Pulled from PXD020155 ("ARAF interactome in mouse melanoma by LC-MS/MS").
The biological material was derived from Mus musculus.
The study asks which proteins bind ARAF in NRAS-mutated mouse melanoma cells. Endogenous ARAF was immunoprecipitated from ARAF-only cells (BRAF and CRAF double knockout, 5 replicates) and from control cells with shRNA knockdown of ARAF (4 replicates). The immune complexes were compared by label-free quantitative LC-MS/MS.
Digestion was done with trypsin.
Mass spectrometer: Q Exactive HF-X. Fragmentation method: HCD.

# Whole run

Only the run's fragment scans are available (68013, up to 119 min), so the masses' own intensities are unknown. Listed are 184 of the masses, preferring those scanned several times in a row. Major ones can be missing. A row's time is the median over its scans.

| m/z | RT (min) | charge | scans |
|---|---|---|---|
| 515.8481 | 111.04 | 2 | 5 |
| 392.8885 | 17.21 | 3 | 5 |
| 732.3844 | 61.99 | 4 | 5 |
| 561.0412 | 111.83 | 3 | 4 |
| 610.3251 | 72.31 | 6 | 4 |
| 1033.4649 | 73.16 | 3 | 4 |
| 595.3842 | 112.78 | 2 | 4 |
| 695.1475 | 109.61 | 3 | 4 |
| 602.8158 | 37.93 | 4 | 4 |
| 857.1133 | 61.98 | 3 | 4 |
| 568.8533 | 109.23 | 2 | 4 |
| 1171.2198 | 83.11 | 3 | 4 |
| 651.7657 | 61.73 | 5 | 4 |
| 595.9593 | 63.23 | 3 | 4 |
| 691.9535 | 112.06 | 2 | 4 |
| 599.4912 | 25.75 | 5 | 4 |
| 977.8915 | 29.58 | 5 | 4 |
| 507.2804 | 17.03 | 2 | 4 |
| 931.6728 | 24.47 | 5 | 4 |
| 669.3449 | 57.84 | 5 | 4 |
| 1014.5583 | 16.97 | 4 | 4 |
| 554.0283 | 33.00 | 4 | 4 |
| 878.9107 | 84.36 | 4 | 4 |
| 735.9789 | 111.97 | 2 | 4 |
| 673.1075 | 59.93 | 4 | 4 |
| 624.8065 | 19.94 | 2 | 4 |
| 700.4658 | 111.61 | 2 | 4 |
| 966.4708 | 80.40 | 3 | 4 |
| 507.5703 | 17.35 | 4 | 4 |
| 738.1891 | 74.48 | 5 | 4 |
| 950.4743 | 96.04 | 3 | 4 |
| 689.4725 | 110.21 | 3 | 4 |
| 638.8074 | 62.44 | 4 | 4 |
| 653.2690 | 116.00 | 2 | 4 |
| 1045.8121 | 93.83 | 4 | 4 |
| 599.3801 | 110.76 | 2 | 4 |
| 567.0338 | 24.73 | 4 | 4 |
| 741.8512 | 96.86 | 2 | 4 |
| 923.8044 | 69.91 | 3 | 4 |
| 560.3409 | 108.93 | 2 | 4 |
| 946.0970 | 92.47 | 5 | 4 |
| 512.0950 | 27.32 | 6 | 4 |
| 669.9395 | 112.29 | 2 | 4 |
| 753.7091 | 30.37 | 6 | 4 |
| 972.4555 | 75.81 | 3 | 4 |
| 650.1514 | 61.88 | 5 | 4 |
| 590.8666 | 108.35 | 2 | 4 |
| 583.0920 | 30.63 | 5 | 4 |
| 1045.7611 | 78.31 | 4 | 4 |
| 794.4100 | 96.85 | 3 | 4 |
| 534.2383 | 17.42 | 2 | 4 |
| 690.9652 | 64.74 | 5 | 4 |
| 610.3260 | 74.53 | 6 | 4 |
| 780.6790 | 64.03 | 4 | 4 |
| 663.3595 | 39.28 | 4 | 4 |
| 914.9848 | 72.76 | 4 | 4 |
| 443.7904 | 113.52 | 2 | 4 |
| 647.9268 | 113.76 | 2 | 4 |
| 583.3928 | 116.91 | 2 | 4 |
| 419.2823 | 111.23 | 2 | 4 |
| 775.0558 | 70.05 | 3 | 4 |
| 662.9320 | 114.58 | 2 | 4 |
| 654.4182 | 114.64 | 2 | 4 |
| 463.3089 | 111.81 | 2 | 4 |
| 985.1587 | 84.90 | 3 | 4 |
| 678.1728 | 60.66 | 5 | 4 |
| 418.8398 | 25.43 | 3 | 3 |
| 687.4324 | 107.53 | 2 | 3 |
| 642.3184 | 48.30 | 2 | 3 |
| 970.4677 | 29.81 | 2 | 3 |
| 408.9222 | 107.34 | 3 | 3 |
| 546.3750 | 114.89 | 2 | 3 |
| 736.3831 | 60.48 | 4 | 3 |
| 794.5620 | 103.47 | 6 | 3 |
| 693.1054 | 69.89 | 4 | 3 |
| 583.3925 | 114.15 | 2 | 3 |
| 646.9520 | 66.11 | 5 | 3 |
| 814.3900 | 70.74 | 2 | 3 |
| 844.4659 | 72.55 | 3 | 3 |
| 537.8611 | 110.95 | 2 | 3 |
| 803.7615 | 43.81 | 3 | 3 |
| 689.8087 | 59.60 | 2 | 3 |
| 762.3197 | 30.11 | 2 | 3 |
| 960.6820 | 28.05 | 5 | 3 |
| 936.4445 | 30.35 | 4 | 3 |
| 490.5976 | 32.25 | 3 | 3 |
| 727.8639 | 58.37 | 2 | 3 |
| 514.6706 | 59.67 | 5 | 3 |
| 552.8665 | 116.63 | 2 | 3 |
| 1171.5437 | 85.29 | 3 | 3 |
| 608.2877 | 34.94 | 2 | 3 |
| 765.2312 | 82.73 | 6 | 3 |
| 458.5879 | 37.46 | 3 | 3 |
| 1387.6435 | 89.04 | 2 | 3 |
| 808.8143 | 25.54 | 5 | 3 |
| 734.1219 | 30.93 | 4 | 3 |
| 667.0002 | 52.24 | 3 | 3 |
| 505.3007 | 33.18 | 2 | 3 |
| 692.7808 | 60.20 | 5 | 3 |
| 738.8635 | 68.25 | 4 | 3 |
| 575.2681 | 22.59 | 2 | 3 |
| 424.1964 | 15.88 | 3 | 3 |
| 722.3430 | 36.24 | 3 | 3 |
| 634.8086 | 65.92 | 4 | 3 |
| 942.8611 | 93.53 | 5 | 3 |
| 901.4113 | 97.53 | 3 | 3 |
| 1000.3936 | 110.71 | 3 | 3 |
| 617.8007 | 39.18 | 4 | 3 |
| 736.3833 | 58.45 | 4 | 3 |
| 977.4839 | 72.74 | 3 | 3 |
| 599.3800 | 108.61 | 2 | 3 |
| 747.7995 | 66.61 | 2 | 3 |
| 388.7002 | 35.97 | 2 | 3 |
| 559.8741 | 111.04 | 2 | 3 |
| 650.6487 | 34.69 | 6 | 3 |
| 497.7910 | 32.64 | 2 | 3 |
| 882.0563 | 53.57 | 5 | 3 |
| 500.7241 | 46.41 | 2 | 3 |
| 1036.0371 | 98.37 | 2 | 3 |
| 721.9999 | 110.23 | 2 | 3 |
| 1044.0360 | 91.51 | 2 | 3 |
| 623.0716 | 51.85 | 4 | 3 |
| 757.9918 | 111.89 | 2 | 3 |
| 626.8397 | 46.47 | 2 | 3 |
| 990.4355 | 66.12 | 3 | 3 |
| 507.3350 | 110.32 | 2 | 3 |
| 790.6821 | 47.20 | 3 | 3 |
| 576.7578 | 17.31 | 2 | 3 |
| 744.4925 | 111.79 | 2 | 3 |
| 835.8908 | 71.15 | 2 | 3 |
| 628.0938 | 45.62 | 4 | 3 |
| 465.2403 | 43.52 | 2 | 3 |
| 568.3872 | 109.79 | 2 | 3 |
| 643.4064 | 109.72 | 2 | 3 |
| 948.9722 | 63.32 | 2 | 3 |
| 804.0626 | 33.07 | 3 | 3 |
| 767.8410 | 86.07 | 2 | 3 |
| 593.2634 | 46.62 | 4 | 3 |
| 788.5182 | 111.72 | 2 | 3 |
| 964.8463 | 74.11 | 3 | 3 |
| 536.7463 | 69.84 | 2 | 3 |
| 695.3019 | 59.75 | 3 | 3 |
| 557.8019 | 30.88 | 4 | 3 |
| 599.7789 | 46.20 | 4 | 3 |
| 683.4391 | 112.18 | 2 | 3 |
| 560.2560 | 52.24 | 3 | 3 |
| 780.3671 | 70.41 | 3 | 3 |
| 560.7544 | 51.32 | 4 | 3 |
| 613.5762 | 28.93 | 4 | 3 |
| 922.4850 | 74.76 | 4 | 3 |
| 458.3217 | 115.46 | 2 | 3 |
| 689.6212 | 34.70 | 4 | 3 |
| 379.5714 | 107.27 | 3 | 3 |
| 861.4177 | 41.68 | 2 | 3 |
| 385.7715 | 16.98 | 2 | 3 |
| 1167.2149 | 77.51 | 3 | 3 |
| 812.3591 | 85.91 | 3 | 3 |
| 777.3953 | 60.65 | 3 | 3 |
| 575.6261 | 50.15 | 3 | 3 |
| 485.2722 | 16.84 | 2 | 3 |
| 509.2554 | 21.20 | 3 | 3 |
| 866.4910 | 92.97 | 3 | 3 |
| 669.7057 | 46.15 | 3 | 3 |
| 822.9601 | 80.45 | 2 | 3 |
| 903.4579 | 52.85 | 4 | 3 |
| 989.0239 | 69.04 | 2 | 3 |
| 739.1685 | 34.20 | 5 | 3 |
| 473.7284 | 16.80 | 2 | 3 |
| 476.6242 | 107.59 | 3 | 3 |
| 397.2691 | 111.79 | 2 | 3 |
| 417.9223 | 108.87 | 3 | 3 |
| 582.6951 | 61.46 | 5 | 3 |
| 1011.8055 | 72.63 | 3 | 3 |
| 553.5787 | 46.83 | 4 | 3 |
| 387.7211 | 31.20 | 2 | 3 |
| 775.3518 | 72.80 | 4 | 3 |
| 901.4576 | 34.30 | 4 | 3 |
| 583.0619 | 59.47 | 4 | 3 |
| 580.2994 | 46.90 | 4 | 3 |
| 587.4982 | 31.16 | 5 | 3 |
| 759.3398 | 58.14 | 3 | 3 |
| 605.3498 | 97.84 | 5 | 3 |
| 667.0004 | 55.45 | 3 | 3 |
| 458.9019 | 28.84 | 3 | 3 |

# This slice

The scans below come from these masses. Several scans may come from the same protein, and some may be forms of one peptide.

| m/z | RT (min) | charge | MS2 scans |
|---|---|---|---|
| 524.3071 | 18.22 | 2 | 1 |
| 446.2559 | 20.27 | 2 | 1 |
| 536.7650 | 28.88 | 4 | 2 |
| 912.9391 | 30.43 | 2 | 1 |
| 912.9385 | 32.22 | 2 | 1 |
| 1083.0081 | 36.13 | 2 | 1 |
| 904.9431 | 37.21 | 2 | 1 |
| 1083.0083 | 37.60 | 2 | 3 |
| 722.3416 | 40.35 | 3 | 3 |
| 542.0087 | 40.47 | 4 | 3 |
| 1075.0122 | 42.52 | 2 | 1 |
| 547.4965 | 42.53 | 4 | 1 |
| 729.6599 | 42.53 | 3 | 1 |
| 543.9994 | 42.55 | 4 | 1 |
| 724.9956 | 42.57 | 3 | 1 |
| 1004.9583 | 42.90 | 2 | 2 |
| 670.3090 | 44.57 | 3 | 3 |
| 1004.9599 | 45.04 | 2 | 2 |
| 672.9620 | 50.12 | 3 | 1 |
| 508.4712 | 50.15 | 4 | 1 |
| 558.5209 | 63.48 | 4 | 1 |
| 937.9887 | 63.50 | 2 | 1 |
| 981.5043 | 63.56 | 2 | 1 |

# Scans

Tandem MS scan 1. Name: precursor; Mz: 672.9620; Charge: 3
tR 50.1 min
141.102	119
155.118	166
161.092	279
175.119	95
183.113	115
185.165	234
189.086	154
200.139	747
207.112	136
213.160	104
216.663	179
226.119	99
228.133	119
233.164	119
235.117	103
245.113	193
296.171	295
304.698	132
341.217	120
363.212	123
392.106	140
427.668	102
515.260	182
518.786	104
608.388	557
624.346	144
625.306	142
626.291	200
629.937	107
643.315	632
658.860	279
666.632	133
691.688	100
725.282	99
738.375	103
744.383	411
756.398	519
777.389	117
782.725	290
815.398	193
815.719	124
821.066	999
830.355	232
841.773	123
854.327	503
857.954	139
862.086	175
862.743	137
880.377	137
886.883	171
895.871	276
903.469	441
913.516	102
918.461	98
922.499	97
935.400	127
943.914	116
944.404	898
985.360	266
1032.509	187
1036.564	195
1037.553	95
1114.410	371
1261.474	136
Annotation:
ion	m/z
y2 +PE	245.113
y5 +RGG	515.260
y6 +Q	643.315
y7 +I	756.398
y8 +F	903.469
y9 +E	1032.509
b6	725.282
b7 +E	854.327
b7++	427.668
b8 +M	985.360
b9 +E	1114.410
b10 +F	1261.474
b15++	886.883
b16++ +P	935.400
y6-H2O	625.306
y6-NH3	626.291
Leading candidate: KPMSQEEMEFIQRGGPE with an aluminium ion in place of three protons (+23.958 Da) (unlocalised) (90%)
Protein: Alpha-ketoglutarate dehydrogenase component 4 (Kgd4, Q9CQX8)

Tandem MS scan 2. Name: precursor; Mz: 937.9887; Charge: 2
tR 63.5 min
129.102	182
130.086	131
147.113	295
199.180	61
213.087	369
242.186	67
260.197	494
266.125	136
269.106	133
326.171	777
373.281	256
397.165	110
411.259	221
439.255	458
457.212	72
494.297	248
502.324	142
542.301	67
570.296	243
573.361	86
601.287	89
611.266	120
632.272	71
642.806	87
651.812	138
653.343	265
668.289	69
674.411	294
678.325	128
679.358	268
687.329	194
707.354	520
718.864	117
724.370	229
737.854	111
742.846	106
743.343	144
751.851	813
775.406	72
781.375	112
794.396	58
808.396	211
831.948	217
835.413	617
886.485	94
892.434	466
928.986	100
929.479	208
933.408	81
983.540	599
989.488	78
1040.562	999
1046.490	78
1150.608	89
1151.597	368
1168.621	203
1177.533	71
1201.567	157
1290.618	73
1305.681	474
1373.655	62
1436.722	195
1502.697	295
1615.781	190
Annotation:
ion	m/z
y1 +K	147.113
y2 +I	260.197
y3 +I	373.281
y4 +E	502.324
y5 +A	573.361
y6 +T	674.411
y8 +PD	886.485
y9 +P	983.540
y10 +G	1040.562
y11 +Q	1168.621
y12 +H	1305.681
y12++	653.343
y13 +M	1436.722
y13++	718.864
y14++ +L	775.406
y15++ +L	831.948
b2 +PD	213.087
b3 +L	326.171
b4 +L	439.255
b5 +M	570.296
b6 +H	707.354
b7 +Q	835.413
b8 +G	892.434
b9 +P	989.488
b11 +PD	1201.567
b11++	601.287
b12++ +T	651.812
b13 +A	1373.655
b13++	687.329
b14 +E	1502.697
b14++	751.851
b15 +I	1615.781
b15++	808.396
y1-H2O	129.102
y1-NH3	130.086
y2-H2O	242.186
y11-H2O	1150.608
y11-NH3	1151.597
b12-H2O++	642.806
b13-H2O++	678.325
b14-H2O++	742.846
b14-NH3++	743.343
a4	411.259
a5	542.301
a6	679.358
parent-H2O++	928.986
parent-NH3++	929.479
internal HQ	266.125
internal MH	269.106
internal MHQ	397.165
internal PPDTAE	611.266
Leading candidate: PDLLMHQGPPDTAEIIK (99%)
Protein: Alpha-ketoglutarate dehydrogenase component 4 (Kgd4, Q9CQX8)

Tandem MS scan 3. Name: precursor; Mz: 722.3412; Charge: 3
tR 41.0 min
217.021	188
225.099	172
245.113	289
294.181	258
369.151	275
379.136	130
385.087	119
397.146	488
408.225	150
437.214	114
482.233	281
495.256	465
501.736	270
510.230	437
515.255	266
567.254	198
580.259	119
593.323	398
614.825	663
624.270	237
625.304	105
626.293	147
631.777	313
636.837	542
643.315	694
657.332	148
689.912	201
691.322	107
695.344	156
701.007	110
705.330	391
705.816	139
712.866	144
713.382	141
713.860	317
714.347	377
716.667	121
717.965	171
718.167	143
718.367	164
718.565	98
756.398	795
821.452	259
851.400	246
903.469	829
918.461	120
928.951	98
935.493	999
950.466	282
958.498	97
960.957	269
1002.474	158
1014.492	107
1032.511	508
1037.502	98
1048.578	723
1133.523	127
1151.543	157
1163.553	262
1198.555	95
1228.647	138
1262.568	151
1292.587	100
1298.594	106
Against scan 1, this peptide measures about 148.14 Da heavier. The peaks in common include scan 1's y2, y5, y6, y7, y8 and y9. Shifted by that mass, divided by the ion's charge: that scan's b7 to 1002.474 (b8 here), b7++ to 501.736 (b8++ here), b8 to 1133.523 (b9 here), b9 to 1262.568 (b10 here), b15++ to 960.957 (b16++ here).
Annotation:
ion	m/z
y2 +PE	245.113
y5 +RGG	515.255
y6 +Q	643.315
y7 +I	756.398
y8 +F	903.469
y9 +E	1032.511
y10 +M	1163.553
y11 +E	1292.587
b7++	437.214
b8 +E	1002.474
b8++	501.736
b9 +M	1133.523
b9++	567.254
b10 +E	1262.568
b10++	631.777
b16++	960.957
y6-H2O	625.304
y6-NH3	626.293
y9-H2O	1014.492
b10-CH4SO	1198.555
parent-CH4SO+++	701.007
parent-NH3+++	716.667
Leading candidate: RKPM(ox)SQEEMEFIQRGGPE (90%)
Protein: Alpha-ketoglutarate dehydrogenase component 4 (Kgd4, Q9CQX8)
Apparently also in the isolation window: GDSHLNVQVSNFK/2 at m/z 722.86, with y2 294.181, b4 397.146, y3 408.225, y4 495.256, b5 510.230, b6 624.270, y7 821.452, b8 851.400, y8 935.493, b9 950.466, b10 1037.502, y9 1048.578, b11 1151.543

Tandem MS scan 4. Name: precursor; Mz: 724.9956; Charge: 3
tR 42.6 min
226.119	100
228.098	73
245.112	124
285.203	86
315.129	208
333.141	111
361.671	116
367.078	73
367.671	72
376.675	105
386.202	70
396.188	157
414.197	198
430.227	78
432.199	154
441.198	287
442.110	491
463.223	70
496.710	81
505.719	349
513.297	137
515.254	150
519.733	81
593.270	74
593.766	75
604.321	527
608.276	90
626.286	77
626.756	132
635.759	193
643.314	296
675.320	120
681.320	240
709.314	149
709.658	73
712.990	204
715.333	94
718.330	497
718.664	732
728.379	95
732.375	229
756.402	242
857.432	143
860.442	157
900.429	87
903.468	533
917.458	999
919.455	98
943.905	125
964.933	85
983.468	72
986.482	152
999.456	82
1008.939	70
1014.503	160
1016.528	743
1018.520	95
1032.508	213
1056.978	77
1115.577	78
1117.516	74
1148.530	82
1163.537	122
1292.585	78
Against scan 1, the neutral mass is about 156.10 Da heavier. Recurring here: scan 1's y2, y5, y6, y7, y8 and y9. Moved by the same mass, divided by the ion's charge: scan 1's b7++ to 505.719 (b8++ here), b15++ to 964.933 (b16++ here).
Annotation:
ion	m/z
y2 +PE	245.112
y5 +RGG	515.254
y6 +Q	643.314
y7 +I	756.402
y8 +F	903.468
y9 +E	1032.508
y10 +M	1163.537
y11 +E	1292.585
y17++	1008.939
b2 +RK	285.203
b4 +PM	513.297
b6 +SQ	728.379
b7++ +E(al)	441.198
b8++ +E	505.719
b10++ +ME	635.759
b16++	964.933
y6-NH3	626.286
y9-H2O	1014.503
b7-H2O++	432.199
b8-H2O++	496.710
b10-H2O++	626.756
Leading candidate: RKPMSQEEMEFIQRGGPE, carrying an aluminium ion in place of three protons (+23.958 Da) at an undetermined site (90%)
Protein: Alpha-ketoglutarate dehydrogenase component 4 (Kgd4, Q9CQX8)

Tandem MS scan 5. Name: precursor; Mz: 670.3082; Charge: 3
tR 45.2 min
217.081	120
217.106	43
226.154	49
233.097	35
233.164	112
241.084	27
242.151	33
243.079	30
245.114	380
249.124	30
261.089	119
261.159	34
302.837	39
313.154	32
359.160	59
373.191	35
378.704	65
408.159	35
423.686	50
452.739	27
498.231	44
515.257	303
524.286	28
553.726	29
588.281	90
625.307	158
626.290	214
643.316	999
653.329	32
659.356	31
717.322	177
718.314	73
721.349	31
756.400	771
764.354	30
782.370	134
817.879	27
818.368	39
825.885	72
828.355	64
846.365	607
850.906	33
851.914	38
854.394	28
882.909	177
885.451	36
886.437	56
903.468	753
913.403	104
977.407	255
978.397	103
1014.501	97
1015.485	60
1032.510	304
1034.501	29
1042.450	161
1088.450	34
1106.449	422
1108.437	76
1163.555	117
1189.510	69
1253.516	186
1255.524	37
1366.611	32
Compared with scan 3, the neutral mass is about 156.10 Da lighter. Recurring here: that scan's y2, y5, y6, y7, y8, y9 and y10. Moved by the same mass, divided by the ion's charge: that scan's b8 to 846.365 (b7 here), b8++ to 423.686 (b7++ here), b9 to 977.407 (b8 here), b10 to 1106.449 (b9 here), b10++ to 553.726 (b9++ here).
Annotation:
ion	m/z
y2 +PE	245.114
y4 +GG	359.160
y5 +R	515.257
y6 +Q	643.316
y7 +I	756.400
y7++	378.704
y8 +F	903.468
y9 +E	1032.510
y10 +M	1163.555
b2 +KP	226.154
b3 +M(ox)	373.191
b5 +SQ	588.281
b6 +E	717.322
b7 +E	846.365
b7++	423.686
b8 +M	977.407
b9 +E	1106.449
b9++	553.726
b10 +F	1253.516
b11 +I	1366.611
b13++ +QR	825.885
b14++ +G	854.394
b15++ +G	882.909
y5-NH3	498.231
y5-H2O++	249.124
y6-H2O	625.307
y6-NH3	626.290
y6-H2O++	313.154
y8-H2O	885.451
y8-NH3	886.437
y9-H2O	1014.501
y9-NH3	1015.485
b5-CH4SO	524.286
b6-CH4SO	653.329
b7-CH4SO	782.370
b7-H2O	828.355
b8-CH4SO	913.403
b9-CH4SO	1042.450
b9-H2O	1088.450
a7	818.368
internal EM-CO	233.097
internal FI-CO	233.164
internal IQ	242.151
internal EM-H2O	243.079
internal EM	261.089
internal FI	261.159
internal MEF	408.159
Leading candidate: KPM(ox)SQEEMEFIQRGGPE (99%)
Protein: Alpha-ketoglutarate dehydrogenase component 4 (Kgd4, Q9CQX8)

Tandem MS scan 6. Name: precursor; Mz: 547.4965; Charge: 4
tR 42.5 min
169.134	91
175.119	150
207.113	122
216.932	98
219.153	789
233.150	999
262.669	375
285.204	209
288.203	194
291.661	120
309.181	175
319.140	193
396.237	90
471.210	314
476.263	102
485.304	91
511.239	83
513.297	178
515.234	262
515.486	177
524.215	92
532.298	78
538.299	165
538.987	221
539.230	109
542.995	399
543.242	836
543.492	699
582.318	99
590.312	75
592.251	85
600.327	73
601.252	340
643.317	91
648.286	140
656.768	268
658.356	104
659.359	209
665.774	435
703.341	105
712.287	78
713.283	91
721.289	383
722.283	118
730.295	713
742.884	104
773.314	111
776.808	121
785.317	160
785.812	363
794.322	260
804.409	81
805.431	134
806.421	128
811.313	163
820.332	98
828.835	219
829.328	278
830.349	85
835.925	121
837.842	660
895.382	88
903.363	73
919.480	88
Compared with scan 4, the neutral mass is about 13.99 Da heavier. The peaks in common include that scan's b2, b4 and y6.
Annotation:
ion	m/z
y6	643.317
y10++	601.252
y11++ +E	665.774
y12++ +E	730.295
y13++ +Q	794.322
y14++ +S	837.842
y15++ +M	903.363
b2 +RK	285.204
b4 +PM	513.297
b5 +S	600.327
b16+++	648.286
y10-H2O++	592.251
y11-H2O++	656.768
y12-H2O++	721.289
y13-H2O++	785.317
y13-NH3++	785.812
y14-H2O++	828.835
y14-NH3++	829.328
b5-H2O	582.318
b5-H2O++	291.661
a4	485.304
parent-H2O++++	542.995
parent-NH3++++	543.242
parent-NH3++++ M+1	543.492
Leading candidate: RKPMSQEEMEFIQRGGPE, carrying a calcium ion in place of two protons (+37.947 Da) at an undetermined site (90%)
Protein: Alpha-ketoglutarate dehydrogenase component 4 (Kgd4, Q9CQX8)

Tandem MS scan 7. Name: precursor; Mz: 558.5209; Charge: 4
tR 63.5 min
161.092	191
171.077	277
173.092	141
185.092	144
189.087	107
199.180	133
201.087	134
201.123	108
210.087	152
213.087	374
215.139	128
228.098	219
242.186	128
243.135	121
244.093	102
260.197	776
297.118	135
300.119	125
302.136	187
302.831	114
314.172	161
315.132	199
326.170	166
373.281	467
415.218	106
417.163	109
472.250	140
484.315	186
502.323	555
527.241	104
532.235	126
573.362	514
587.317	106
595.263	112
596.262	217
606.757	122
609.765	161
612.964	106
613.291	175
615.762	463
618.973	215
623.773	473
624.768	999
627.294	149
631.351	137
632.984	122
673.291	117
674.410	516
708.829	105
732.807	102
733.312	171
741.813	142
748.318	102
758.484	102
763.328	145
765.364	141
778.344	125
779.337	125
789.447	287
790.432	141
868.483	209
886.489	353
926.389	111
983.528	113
Relative to scan 2, the neutral mass is about 356.09 Da heavier. Recurring here: that scan's y2, y3, y4, y5, y6, y8 and y9. Shifted by that mass, divided by the ion's charge: scan 2's b5 to 926.389 (b9 here), b11++ to 779.337 (b15++ here).
Annotation:
ion	m/z
y2 +IK	260.197
y3 +I	373.281
y4 +E	502.323
y5 +A	573.362
y6 +T	674.410
y7 +D	789.447
y8 +P	886.489
y9 +P	983.528
b9	926.389
b10++ +H	532.235
b11++ +Q	596.262
b12++ +G	624.768
b13++ +P	673.291
b15++ +PD	779.337
y2-H2O	242.186
y4-H2O	484.315
y8-H2O	868.483
b3-H2O	228.098
b4-H2O	315.132
b12-H2O++	615.762
internal ST-CO	161.092
internal ST-H2O	171.077
internal TA	173.092
internal SP	185.092
internal ST	189.087
internal AE	201.087
internal PD	213.087
internal EI-CO	215.139
internal EI	243.135
internal TAE	302.136
internal AEI	314.172
internal TAEI	415.218
internal DTAE	417.163
Leading candidate: GSTSPDLLMHQGPPDTAEIIK with an aluminium ion in place of three protons (+23.958 Da); the site is not settled (90%)
Protein: Alpha-ketoglutarate dehydrogenase component 4 (Kgd4, Q9CQX8)

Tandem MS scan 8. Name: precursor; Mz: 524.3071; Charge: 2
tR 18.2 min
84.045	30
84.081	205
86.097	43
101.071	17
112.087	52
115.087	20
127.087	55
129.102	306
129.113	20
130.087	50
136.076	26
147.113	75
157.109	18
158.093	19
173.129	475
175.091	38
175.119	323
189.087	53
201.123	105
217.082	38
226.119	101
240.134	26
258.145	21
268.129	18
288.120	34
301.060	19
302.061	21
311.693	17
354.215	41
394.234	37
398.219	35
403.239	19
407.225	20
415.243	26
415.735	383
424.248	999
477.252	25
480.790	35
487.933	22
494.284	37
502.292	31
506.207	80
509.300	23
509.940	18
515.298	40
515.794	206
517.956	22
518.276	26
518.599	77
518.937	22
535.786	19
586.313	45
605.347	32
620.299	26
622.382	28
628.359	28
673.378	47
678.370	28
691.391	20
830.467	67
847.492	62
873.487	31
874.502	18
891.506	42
Annotation:
ion	m/z
y1 +R	175.119
y3 +YR	494.284
y4 +K	622.382
y4++	311.693
y6 +PQ	847.492
y6++	424.248
y7++ +L	480.790
b2 +SL	201.123
b7	873.487
y1-H2O	157.109
y1-NH3	158.093
y3-NH3	477.252
y4-NH3	605.347
y6-NH3	830.467
y6-NH3++	415.735
a2	173.129
parent-H2O++	515.298
parent-NH3++	515.794
internal PQ	226.119
internal PQK	354.215
internal PQKYR	673.378
immonium Q-NH3	84.045
immonium K-NH3	84.081
immonium L/I	86.097
immonium Q	101.071
immonium R-NH3	112.087
immonium R	129.113
immonium Y	136.076
Leading candidate: SLPQKYRR (70%) or anything else (30%)
Protein: Alpha-ketoglutarate dehydrogenase component 4 (Kgd4, Q9CQX8), if the peptide is right

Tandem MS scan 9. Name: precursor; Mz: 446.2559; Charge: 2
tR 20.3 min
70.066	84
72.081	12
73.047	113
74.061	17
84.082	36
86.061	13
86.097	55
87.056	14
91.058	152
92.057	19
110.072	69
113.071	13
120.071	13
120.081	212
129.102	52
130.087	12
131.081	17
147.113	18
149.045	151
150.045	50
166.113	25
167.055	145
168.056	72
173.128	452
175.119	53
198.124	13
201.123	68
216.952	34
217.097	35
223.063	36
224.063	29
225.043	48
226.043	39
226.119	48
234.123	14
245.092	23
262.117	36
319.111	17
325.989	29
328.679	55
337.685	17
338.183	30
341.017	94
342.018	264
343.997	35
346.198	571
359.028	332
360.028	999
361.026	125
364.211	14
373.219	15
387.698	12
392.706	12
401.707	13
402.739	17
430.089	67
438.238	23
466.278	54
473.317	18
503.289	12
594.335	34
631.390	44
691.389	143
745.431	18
Annotation:
ion	m/z
y1 +R	175.119
y2 +Y	338.183
y3 +K	466.278
y4 +Q	594.335
y5 +P	691.389
y5++	346.198
y6++ +L	402.739
b2 +SL	201.123
y5-NH3++	337.685
a2	173.128
immonium P	70.066
immonium K-NH3	84.082
immonium L/I	86.097
Leading candidate: SLPQKYR (99%)
Protein: Alpha-ketoglutarate dehydrogenase component 4 (Kgd4, Q9CQX8)

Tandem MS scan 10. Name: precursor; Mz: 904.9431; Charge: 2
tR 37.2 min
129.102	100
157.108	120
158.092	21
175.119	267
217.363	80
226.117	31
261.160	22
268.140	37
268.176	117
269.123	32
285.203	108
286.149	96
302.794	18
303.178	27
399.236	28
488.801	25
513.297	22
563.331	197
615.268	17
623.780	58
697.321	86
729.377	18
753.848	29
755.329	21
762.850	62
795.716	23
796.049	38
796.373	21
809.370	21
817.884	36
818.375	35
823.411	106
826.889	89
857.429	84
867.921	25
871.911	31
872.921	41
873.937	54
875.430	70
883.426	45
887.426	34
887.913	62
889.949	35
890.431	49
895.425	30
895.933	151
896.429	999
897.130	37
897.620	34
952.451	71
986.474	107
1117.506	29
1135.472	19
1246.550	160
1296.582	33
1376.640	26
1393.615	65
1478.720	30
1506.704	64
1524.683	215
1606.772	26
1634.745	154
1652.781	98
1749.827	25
Compared with scan 4, the neutral mass is about 364.09 Da lighter. Shared peaks include scan 4's b2 and b4. Moved by the same mass, divided by the ion's charge: scan 4's y17++ to 826.889 (y13++ here).
Annotation:
ion	m/z
y1 +R	175.119
y2 +Q	303.178
y4 +FI	563.331
y6 +ME	823.411
y7 +E	952.451
y10 +SQE	1296.582
y12 +PM	1524.683
y12++	762.850
y13 +K	1652.781
y13++	826.889
b2 +RK	285.203
b4 +PM	513.297
b7 +SQE	857.429
b8 +E	986.474
b9 +M	1117.506
b10 +E	1246.550
b10++	623.780
b11 +F	1393.615
b11++	697.321
b12 +I	1506.704
b12++	753.848
b13 +Q	1634.745
b13++	817.884
y1-H2O	157.108
y1-NH3	158.092
y2-NH3	286.149
y3-NH3	399.236
y13-NH3++	818.375
b2-NH3	268.176
b10-NH3++	615.268
b13-NH3++	809.370
a13	1606.772
parent-H2O++	895.933
parent-NH3++	896.429
internal FI	261.160
Leading candidate: RKPMSQEEMEFIQR (99%)
Protein: Alpha-ketoglutarate dehydrogenase component 4 (Kgd4, Q9CQX8)

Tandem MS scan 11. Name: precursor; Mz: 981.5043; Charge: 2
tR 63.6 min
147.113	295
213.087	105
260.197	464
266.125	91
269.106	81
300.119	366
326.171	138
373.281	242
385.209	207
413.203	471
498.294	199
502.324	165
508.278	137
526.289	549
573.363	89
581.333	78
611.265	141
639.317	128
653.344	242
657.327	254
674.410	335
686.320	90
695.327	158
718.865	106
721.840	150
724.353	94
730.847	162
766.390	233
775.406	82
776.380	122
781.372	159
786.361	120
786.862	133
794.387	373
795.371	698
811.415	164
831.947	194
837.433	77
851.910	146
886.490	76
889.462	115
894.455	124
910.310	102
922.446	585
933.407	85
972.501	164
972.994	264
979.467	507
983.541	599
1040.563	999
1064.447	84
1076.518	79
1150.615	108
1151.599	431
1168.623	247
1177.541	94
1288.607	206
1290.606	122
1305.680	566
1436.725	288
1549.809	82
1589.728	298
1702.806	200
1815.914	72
Compared with scan 2, this peptide measures about 87.03 Da heavier. Shared peaks include that scan's y10, y11, y12, y12++, y13, y13++, y14++ and y15++. Shifted by that mass: that scan's b2 to 300.119 (b3 here), b3 to 413.203 (b4 here), b4 to 526.289 (b5 here), b5 to 657.327 (b6 here), b6 to 794.387 (b7 here).
Annotation:
ion	m/z
y1 +K	147.113
y2 +I	260.197
y3 +I	373.281
y4 +E	502.324
y5 +A	573.363
y6 +T	674.410
y8 +PD	886.490
y9 +P	983.541
y10 +G	1040.563
y11 +Q	1168.623
y12 +H	1305.680
y12++	653.344
y13 +M	1436.725
y13++	718.865
y14 +L	1549.809
y14++	775.406
y15++ +L	831.947
y16++ +D	889.462
b3 +SPD	300.119
b4 +L	413.203
b5 +L	526.289
b6 +M	657.327
b7 +H	794.387
b8 +Q	922.446
b9 +G	979.467
b10 +P	1076.518
b12 +PD	1288.607
b13++ +T	695.327
b14++ +A	730.847
b15 +E	1589.728
b15++	795.371
b16 +I	1702.806
b16++	851.910
y11-H2O	1150.615
y11-NH3	1151.599
b5-H2O	508.278
b6-H2O	639.317
b7-H2O	776.380
b13-H2O++	686.320
b14-H2O++	721.840
b15-H2O++	786.361
b15-NH3++	786.862
a4	385.209
a5	498.294
a7	766.390
a8	894.455
parent-H2O++	972.501
parent-NH3++	972.994
internal PD	213.087
internal HQ	266.125
internal MH	269.106
internal PDL	326.171
internal PPDTAE	611.265
Leading candidate: SPDLLMHQGPPDTAEIIK (99%)
Protein: Alpha-ketoglutarate dehydrogenase component 4 (Kgd4, Q9CQX8)

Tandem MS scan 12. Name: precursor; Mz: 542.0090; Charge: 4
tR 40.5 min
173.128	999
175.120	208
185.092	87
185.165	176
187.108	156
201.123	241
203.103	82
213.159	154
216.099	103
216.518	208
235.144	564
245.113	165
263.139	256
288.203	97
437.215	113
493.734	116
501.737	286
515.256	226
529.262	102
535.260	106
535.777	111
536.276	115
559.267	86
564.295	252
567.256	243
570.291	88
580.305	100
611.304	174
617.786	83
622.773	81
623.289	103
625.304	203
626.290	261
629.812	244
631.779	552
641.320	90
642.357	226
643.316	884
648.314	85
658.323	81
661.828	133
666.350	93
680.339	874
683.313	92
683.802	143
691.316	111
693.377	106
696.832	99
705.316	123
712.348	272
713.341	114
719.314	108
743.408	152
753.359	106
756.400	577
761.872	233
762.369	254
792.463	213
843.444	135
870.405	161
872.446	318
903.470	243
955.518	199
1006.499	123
Same neutral mass as scan 3, in a different charge state. The peaks in common include scan 3's b8++, b9++, b10++, y2, y5, y6, y7 and y8.
Annotation:
ion	m/z
y2 +PE	245.113
y5 +RGG	515.256
y6 +Q	643.316
y7 +I	756.400
y8 +F	903.470
b7++	437.215
b8++ +E	501.737
b9++ +M	567.256
b10++ +E	631.779
b11++ +F	705.316
y6-H2O	625.304
y6-NH3	626.290
b10-H2O++	622.773
Leading candidate: RKPM(ox)SQEEMEFIQRGGPE (85%) or anything else (15%)
Protein: Alpha-ketoglutarate dehydrogenase component 4 (Kgd4, Q9CQX8)

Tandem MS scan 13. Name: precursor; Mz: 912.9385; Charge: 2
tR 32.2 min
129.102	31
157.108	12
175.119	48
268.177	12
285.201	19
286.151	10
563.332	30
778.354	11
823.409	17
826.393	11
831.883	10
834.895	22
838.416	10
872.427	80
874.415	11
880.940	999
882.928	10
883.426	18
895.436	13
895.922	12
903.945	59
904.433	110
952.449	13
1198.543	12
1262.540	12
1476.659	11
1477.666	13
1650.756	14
Relative to scan 10, the neutral mass is about 15.99 Da heavier. The peaks in common include scan 10's b2, y1, y4, y6 and y7. Moved by the same mass, divided by the ion's charge: scan 10's b10 to 1262.540, b13 to 1650.756, y13++ to 834.895.
Annotation:
ion	m/z
y1 +R	175.119
y4 +FIQ	563.332
y6 +ME	823.409
y7 +E	952.449
y13++	834.895
b2 +RK	285.201
b10	1262.540
b13 +FIQ	1650.756
y1-H2O	157.108
y2-NH3	286.151
b2-NH3	268.177
b10-CH4SO	1198.543
parent-CH4SO++	880.940
parent-H2O++	903.945
parent-NH3++	904.433
Leading candidate: RKPM(ox)SQEEMEFIQR (90%)
Protein: Alpha-ketoglutarate dehydrogenase component 4 (Kgd4, Q9CQX8)

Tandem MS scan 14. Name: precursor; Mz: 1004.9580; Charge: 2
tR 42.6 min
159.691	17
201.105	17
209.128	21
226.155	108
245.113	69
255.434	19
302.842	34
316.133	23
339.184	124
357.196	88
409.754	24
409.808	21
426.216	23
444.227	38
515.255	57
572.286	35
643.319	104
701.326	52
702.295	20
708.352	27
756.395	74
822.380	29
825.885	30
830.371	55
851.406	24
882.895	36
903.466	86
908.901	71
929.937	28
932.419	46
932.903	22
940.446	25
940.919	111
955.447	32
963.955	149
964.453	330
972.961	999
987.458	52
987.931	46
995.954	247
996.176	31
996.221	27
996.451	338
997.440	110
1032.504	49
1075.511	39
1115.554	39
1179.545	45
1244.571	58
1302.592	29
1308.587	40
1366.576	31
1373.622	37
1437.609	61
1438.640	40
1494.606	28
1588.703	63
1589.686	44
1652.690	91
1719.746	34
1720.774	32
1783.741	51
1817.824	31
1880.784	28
Same neutral mass as scan 5, at another charge, but 3 min earlier. A modification may sit on another residue here, which would move the fragments between the two sites. Shared peaks include scan 5's b13++, b15++, y2, y5, y6, y7, y8 and y9.
Annotation:
ion	m/z
y2 +PE	245.113
y5 +RGG	515.255
y6 +Q	643.319
y7 +I	756.395
y8 +F	903.466
y9 +E	1032.504
y10 +M(ox)	1179.545
y11 +E	1308.587
y12 +E	1437.609
y14 +SQ	1652.690
y15 +M	1783.741
y16 +P	1880.784
y16++	940.919
b2 +KP	226.155
b3 +M	357.196
b4 +S	444.227
b5 +Q	572.286
b6 +E	701.326
b7 +E	830.371
b11	1366.576
b13++ +QR	825.885
b15++ +GG	882.895
y12-CH4SO	1373.622
b2-NH3	209.128
b3-H2O	339.184
b4-H2O	426.216
parent-CH4SO++	972.961
parent-H2O++	995.954
parent-NH3++	996.451
internal PMS	316.133
Leading candidate: KPMSQEEM(ox)EFIQRGGPE (99%)
Protein: Alpha-ketoglutarate dehydrogenase component 4 (Kgd4, Q9CQX8)

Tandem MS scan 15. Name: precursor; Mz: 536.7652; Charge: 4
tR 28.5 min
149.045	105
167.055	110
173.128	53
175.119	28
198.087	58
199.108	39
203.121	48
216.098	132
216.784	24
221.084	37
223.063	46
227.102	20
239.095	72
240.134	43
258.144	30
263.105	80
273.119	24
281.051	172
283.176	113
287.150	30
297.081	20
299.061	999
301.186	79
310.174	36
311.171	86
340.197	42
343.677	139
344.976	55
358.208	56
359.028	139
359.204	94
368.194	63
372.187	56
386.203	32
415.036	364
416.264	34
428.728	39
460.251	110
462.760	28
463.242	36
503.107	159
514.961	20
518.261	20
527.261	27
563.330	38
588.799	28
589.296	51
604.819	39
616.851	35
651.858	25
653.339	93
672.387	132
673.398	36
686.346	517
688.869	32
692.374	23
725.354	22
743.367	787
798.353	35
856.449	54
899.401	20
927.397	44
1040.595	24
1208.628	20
Annotation:
ion	m/z
y1 +R	175.119
y3 +IQ	416.264
y4 +F	563.330
y5 +E	692.374
b7++	460.251
b9++ +QE	588.799
Leading candidate: YRRKPMSQEEM(ox)EFIQR (90%)
Protein: Alpha-ketoglutarate dehydrogenase component 4 (Kgd4, Q9CQX8)
Apparently also in the isolation window: AGSLGPETPSR/2 at m/z 536.28, with b3 216.098, y3 359.204, b5 386.203, y5 589.296, y6 686.346, y7 743.367, y8 856.449

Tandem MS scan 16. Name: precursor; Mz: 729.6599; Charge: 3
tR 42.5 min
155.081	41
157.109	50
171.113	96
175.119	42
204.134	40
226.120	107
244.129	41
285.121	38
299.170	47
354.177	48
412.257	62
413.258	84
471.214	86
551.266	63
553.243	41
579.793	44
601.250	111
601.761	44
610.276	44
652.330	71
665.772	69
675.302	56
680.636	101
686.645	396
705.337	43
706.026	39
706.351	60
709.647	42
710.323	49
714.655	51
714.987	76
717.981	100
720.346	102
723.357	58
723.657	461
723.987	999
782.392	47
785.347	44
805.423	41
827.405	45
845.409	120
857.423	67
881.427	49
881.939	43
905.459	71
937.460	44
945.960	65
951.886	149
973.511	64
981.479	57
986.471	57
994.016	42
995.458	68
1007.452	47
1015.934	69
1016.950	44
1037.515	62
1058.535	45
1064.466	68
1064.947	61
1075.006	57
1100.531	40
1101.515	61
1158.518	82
Annotation: no ion series assigned
Leading candidate: not identified

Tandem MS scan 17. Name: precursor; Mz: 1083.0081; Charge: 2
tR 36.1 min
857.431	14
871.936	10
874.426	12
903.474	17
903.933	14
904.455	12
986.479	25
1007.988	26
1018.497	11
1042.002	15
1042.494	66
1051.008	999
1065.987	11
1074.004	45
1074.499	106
Relative to scan 14, the neutral mass is about 156.10 Da heavier. Shared peaks include that scan's y8. Moved by the same mass, divided by the ion's charge: that scan's b6 to 857.431 (b7 here), b7 to 986.479 (b8 here), b13++ to 903.933 (b14++ here).
Annotation:
ion	m/z
y8	903.474
b7	857.431
b8 +E	986.479
b14++	903.933
parent-CH4SO++	1051.008
parent-H2O++	1074.004
parent-NH3++	1074.499
Leading candidate: RKPMSQEEM(ox)EFIQRGGPE (55%) or anything else (45%)
Protein: Alpha-ketoglutarate dehydrogenase component 4 (Kgd4, Q9CQX8), if the peptide is right

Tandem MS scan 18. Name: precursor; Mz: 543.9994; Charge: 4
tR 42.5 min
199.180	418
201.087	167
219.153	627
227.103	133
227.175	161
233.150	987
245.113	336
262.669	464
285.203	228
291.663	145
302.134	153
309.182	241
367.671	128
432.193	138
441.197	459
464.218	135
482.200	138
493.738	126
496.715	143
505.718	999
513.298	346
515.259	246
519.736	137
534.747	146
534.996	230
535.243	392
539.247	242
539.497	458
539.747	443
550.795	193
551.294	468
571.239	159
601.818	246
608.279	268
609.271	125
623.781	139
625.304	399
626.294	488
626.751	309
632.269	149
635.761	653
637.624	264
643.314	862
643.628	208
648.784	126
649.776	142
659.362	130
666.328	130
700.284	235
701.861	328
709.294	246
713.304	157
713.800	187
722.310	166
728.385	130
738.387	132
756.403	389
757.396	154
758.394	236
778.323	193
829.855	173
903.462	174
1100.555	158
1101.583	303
The same neutral mass as scan 4, in a different charge state and at about the same time. The peaks in common include that scan's b7++, b8++, b10++, y2, y5, y6, y7 and y8.
Annotation:
ion	m/z
y2 +PE	245.113
y3 +G	302.134
y5 +RG	515.259
y6 +Q	643.314
y7 +I	756.403
y8 +F	903.462
b2 +RK	285.203
b4 +PM	513.298
b6 +SQ	728.385
b7++ +E(al)	441.197
b8++ +E	505.718
b9++ +M	571.239
b10++ +E	635.761
b11++ +F	709.294
b13++ +IQ	829.855
b16+++ +RGG	643.628
y2-H2O	227.103
y6-H2O	625.304
y6-NH3	626.294
y7-H2O	738.387
y13-H2O++	778.323
b5-H2O++	291.663
b7-H2O++	432.193
b8-H2O++	496.715
b10-H2O++	626.751
b11-H2O++	700.284
parent-H2O++++	539.497
parent-NH3++++	539.747
Leading candidate: RKPMSQEEMEFIQRGGPE with an aluminium ion in place of three protons (+23.958 Da) (unlocalised) (90%)
Protein: Alpha-ketoglutarate dehydrogenase component 4 (Kgd4, Q9CQX8)

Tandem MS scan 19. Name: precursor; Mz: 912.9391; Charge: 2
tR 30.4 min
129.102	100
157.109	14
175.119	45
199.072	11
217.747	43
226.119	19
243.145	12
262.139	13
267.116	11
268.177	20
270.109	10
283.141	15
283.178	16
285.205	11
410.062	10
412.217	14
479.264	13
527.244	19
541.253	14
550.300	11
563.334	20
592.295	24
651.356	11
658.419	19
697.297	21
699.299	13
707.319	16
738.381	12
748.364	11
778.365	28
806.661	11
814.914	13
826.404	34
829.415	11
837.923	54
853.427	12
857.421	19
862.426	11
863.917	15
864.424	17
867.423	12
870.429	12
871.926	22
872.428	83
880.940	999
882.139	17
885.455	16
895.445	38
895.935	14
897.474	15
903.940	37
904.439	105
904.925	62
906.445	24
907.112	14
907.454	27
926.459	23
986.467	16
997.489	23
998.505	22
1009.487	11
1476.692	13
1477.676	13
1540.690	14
The same precursor as scan 13, but 2 min earlier. A modification may sit on another residue here, which would move the fragments between the two sites. Recurring here: that scan's b2, y1 and y4.
Annotation:
ion	m/z
y1 +R	175.119
y4 +FIQ	563.334
y12	1540.690
b2 +RK	285.205
b7	857.421
b8 +E	986.467
y1-H2O	157.109
y12-CH4SO	1476.692
b2-NH3	268.177
parent-CH4SO++	880.940
parent-H2O++	903.940
parent-NH3++	904.439
Leading candidate: RKPMSQEEM(ox)EFIQR (85%) or anything else (15%)
Protein: Alpha-ketoglutarate dehydrogenase component 4 (Kgd4, Q9CQX8)

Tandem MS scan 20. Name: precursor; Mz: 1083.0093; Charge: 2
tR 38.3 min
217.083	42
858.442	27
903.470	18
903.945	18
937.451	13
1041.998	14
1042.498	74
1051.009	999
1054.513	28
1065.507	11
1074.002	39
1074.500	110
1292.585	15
Annotation:
ion	m/z
y8	903.470
y11 +EME	1292.585
b14++	903.945
parent-CH4SO++	1051.009
parent-H2O++	1074.002
parent-NH3++	1074.500
Leading candidate: RKPM(ox)SQEEMEFIQRGGPE (50%) or RKPMSQEEM(ox)EFIQRGGPE (10%) or anything else (40%)
Protein: Alpha-ketoglutarate dehydrogenase component 4 (Kgd4, Q9CQX8), if the peptide is right

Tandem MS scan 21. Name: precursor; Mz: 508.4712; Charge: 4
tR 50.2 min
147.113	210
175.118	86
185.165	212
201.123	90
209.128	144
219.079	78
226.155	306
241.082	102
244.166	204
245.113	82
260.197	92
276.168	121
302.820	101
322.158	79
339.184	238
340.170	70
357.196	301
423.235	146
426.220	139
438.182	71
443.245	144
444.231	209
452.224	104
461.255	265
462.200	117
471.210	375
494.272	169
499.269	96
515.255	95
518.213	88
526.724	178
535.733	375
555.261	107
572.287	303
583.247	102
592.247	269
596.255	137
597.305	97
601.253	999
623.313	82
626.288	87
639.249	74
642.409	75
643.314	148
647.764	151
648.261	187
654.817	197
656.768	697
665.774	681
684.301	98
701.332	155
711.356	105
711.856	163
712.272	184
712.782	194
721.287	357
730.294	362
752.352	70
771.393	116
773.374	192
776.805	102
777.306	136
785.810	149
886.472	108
Relative to scan 6, the neutral mass is about 156.10 Da lighter. The peaks in common include that scan's y6, y10++, y11++ and y12++. Shifted by that mass, divided by the ion's charge: scan 6's b4 to 357.196 (b3 here), b5 to 444.231 (b4 here), b16+++ to 596.255 (b15+++ here).
Annotation:
ion	m/z
y2 +PE	245.113
y5 +RGG	515.255
y6 +Q	643.314
y6++	322.158
y9++ +E(ca)FI	535.733
y10++ +M	601.253
y11++ +E	665.774
y12++ +E	730.294
b2 +KP	226.155
b3 +M	357.196
b4 +S	444.231
b5 +Q	572.287
b6 +E	701.332
b15+++	596.255
y6-NH3	626.288
y9-H2O++	526.724
y10-H2O++	592.247
y11-H2O++	656.768
y12-H2O++	721.287
y13-NH3++	785.810
b2-NH3	209.128
b3-H2O	339.184
b3-NH3	340.170
b4-H2O	426.220
b5-NH3	555.261
b6-NH3	684.301
internal MS	219.079
Leading candidate: KPMSQEEMEFIQRGGPE + a calcium ion in place of two protons (+37.947 Da) (site open) (90%)
Protein: Alpha-ketoglutarate dehydrogenase component 4 (Kgd4, Q9CQX8)

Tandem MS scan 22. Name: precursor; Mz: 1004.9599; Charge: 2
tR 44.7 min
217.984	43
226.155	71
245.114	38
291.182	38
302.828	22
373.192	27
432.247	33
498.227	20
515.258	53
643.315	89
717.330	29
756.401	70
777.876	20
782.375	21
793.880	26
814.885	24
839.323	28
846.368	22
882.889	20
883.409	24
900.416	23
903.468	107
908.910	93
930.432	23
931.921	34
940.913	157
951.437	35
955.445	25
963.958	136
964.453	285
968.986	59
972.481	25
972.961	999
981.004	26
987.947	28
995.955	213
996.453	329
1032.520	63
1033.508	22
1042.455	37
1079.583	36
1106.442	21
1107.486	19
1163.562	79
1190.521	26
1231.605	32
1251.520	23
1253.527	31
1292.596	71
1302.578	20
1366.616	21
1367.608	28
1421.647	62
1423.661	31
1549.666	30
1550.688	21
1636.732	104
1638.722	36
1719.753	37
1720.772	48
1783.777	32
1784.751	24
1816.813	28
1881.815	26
The same neutral mass as scan 5, at another charge. Recurring here: that scan's b11, y2, y5, y6, y7, y8, y9 and y10.
Annotation:
ion	m/z
y2 +PE	245.114
y5 +RGG	515.258
y6 +Q	643.315
y7 +I	756.401
y8 +F	903.468
y9 +E	1032.520
y10 +M	1163.562
y11 +E	1292.596
y12 +E	1421.647
y14 +SQ	1636.732
y15 +M(ox)	1783.777
y16++ +P	940.913
b2 +KP	226.155
b3 +M(ox)	373.192
b6 +SQE	717.330
b7 +E	846.368
b9 +ME	1106.442
b10 +F	1253.527
b11 +I	1366.616
y5-NH3	498.227
y16-CH4SO	1816.813
y16-CH4SO++	908.910
y16-H2O++	931.921
b7-CH4SO	782.375
b9-CH4SO	1042.455
parent-CH4SO++	972.961
parent-H2O++	995.955
parent-NH3++	996.453
b11 M+1	1367.608
Leading candidate: KPM(ox)SQEEMEFIQRGGPE (99%)
Protein: Alpha-ketoglutarate dehydrogenase component 4 (Kgd4, Q9CQX8)

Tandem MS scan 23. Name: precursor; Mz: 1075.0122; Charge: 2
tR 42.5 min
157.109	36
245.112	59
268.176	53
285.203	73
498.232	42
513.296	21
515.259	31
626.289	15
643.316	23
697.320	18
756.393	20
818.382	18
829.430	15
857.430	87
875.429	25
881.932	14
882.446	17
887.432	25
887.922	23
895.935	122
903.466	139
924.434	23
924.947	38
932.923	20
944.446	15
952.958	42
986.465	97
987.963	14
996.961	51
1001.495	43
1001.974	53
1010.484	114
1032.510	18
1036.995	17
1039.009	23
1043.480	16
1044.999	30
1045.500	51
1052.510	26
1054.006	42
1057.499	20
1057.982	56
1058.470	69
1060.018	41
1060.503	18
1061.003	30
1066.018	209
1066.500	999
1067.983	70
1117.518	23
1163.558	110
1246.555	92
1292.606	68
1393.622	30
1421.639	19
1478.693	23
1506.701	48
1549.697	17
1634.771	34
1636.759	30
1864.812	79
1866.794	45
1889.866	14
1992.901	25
Compared with scan 3, this peptide measures about 15.99 Da lighter. Recurring here: scan 3's y2, y5, y6, y7, y8, y9, y10 and y11. Shifted by that mass, divided by the ion's charge: that scan's b8 to 986.465, b9 to 1117.518, b10 to 1246.555, b16++ to 952.958.
Annotation:
ion	m/z
y2 +PE	245.112
y5 +RGG	515.259
y6 +Q	643.316
y7 +I	756.393
y8 +F	903.466
y9 +E	1032.510
y10 +M	1163.558
y11 +E	1292.606
y12 +E	1421.639
y13 +Q	1549.697
y14 +S	1636.759
y16 +PM	1864.812
y16++	932.923
y17 +K	1992.901
y17++	996.961
b2 +RK	285.203
b4 +PM	513.296
b7 +SQE	857.430
b8 +E	986.465
b9 +M	1117.518
b10 +E	1246.555
b11 +F	1393.622
b11++	697.320
b12 +I	1506.701
b13 +Q	1634.771
b14++ +R	895.935
b15++ +G	924.434
b16++ +G	952.958
b17++ +P	1001.495
y5-NH3	498.232
y6-NH3	626.289
y17-H2O++	987.963
b2-NH3	268.176
b14-NH3++	887.432
b16-NH3++	944.446
a7	829.430
parent-H2O++	1066.018
parent-NH3++	1066.500
Leading candidate: RKPMSQEEMEFIQRGGPE (99%)
Protein: Alpha-ketoglutarate dehydrogenase component 4 (Kgd4, Q9CQX8)

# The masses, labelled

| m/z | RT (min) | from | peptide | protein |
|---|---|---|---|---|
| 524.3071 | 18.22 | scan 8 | SLPQKYRR (uncertain) | Kgd4, if the peptide is right |
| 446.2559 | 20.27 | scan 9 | SLPQKYR | Kgd4 |
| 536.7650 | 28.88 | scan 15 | YRRKPMSQEEM(ox)EFIQR | Kgd4 |
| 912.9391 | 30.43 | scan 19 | RKPMSQEEM(ox)EFIQR | Kgd4 |
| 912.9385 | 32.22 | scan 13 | RKPM(ox)SQEEMEFIQR | Kgd4 |
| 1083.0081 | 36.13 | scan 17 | RKPMSQEEM(ox)EFIQRGGPE (uncertain) | Kgd4, if the peptide is right |
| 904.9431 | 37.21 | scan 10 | RKPMSQEEMEFIQR | Kgd4 |
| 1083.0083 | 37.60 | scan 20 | RKPM(ox)SQEEMEFIQRGGPE (uncertain) | Kgd4, if the peptide is right |
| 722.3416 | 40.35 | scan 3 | RKPM(ox)SQEEMEFIQRGGPE | Kgd4 |
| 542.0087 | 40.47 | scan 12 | RKPM(ox)SQEEMEFIQRGGPE | Kgd4 |
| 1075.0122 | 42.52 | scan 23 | RKPMSQEEMEFIQRGGPE | Kgd4 |
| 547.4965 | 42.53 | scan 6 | RKPMSQEEMEFIQRGGPE, carrying a calcium ion in place of two protons (+37.947 Da) at an undetermined site | Kgd4 |
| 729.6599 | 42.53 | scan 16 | unknown | - |
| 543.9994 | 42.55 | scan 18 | RKPMSQEEMEFIQRGGPE + an aluminium ion in place of three protons (+23.958 Da) (site open) | Kgd4 |
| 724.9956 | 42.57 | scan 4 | RKPMSQEEMEFIQRGGPE with an aluminium ion in place of three protons (+23.958 Da) (unlocalised) | Kgd4 |
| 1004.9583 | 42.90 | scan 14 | KPMSQEEM(ox)EFIQRGGPE | Kgd4 |
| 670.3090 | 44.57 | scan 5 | KPM(ox)SQEEMEFIQRGGPE | Kgd4 |
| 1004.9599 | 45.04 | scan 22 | KPM(ox)SQEEMEFIQRGGPE | Kgd4 |
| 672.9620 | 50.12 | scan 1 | KPMSQEEMEFIQRGGPE plus an aluminium ion in place of three protons (+23.958 Da), site not determined | Kgd4 |
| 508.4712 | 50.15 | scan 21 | KPMSQEEMEFIQRGGPE plus a calcium ion in place of two protons (+37.947 Da), site not determined | Kgd4 |
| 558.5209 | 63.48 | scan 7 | GSTSPDLLMHQGPPDTAEIIK with an aluminium ion in place of three protons (+23.958 Da) (unlocalised) | Kgd4 |
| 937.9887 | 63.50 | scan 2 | PDLLMHQGPPDTAEIIK | Kgd4 |
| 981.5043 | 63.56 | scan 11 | SPDLLMHQGPPDTAEIIK | Kgd4 |

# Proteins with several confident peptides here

- Scans 1, 2, 3, 4, 5, 6, 7, 9, 10, 11, 12, 13, 14, 15, 18, 19, 21, 22 and 23: 8 peptides of Alpha-ketoglutarate dehydrogenase component 4 (Kgd4, Q9CQX8). These scans cover residues 57-102 of its 102 residues. Scans 8, 17 and 20 may belong here too.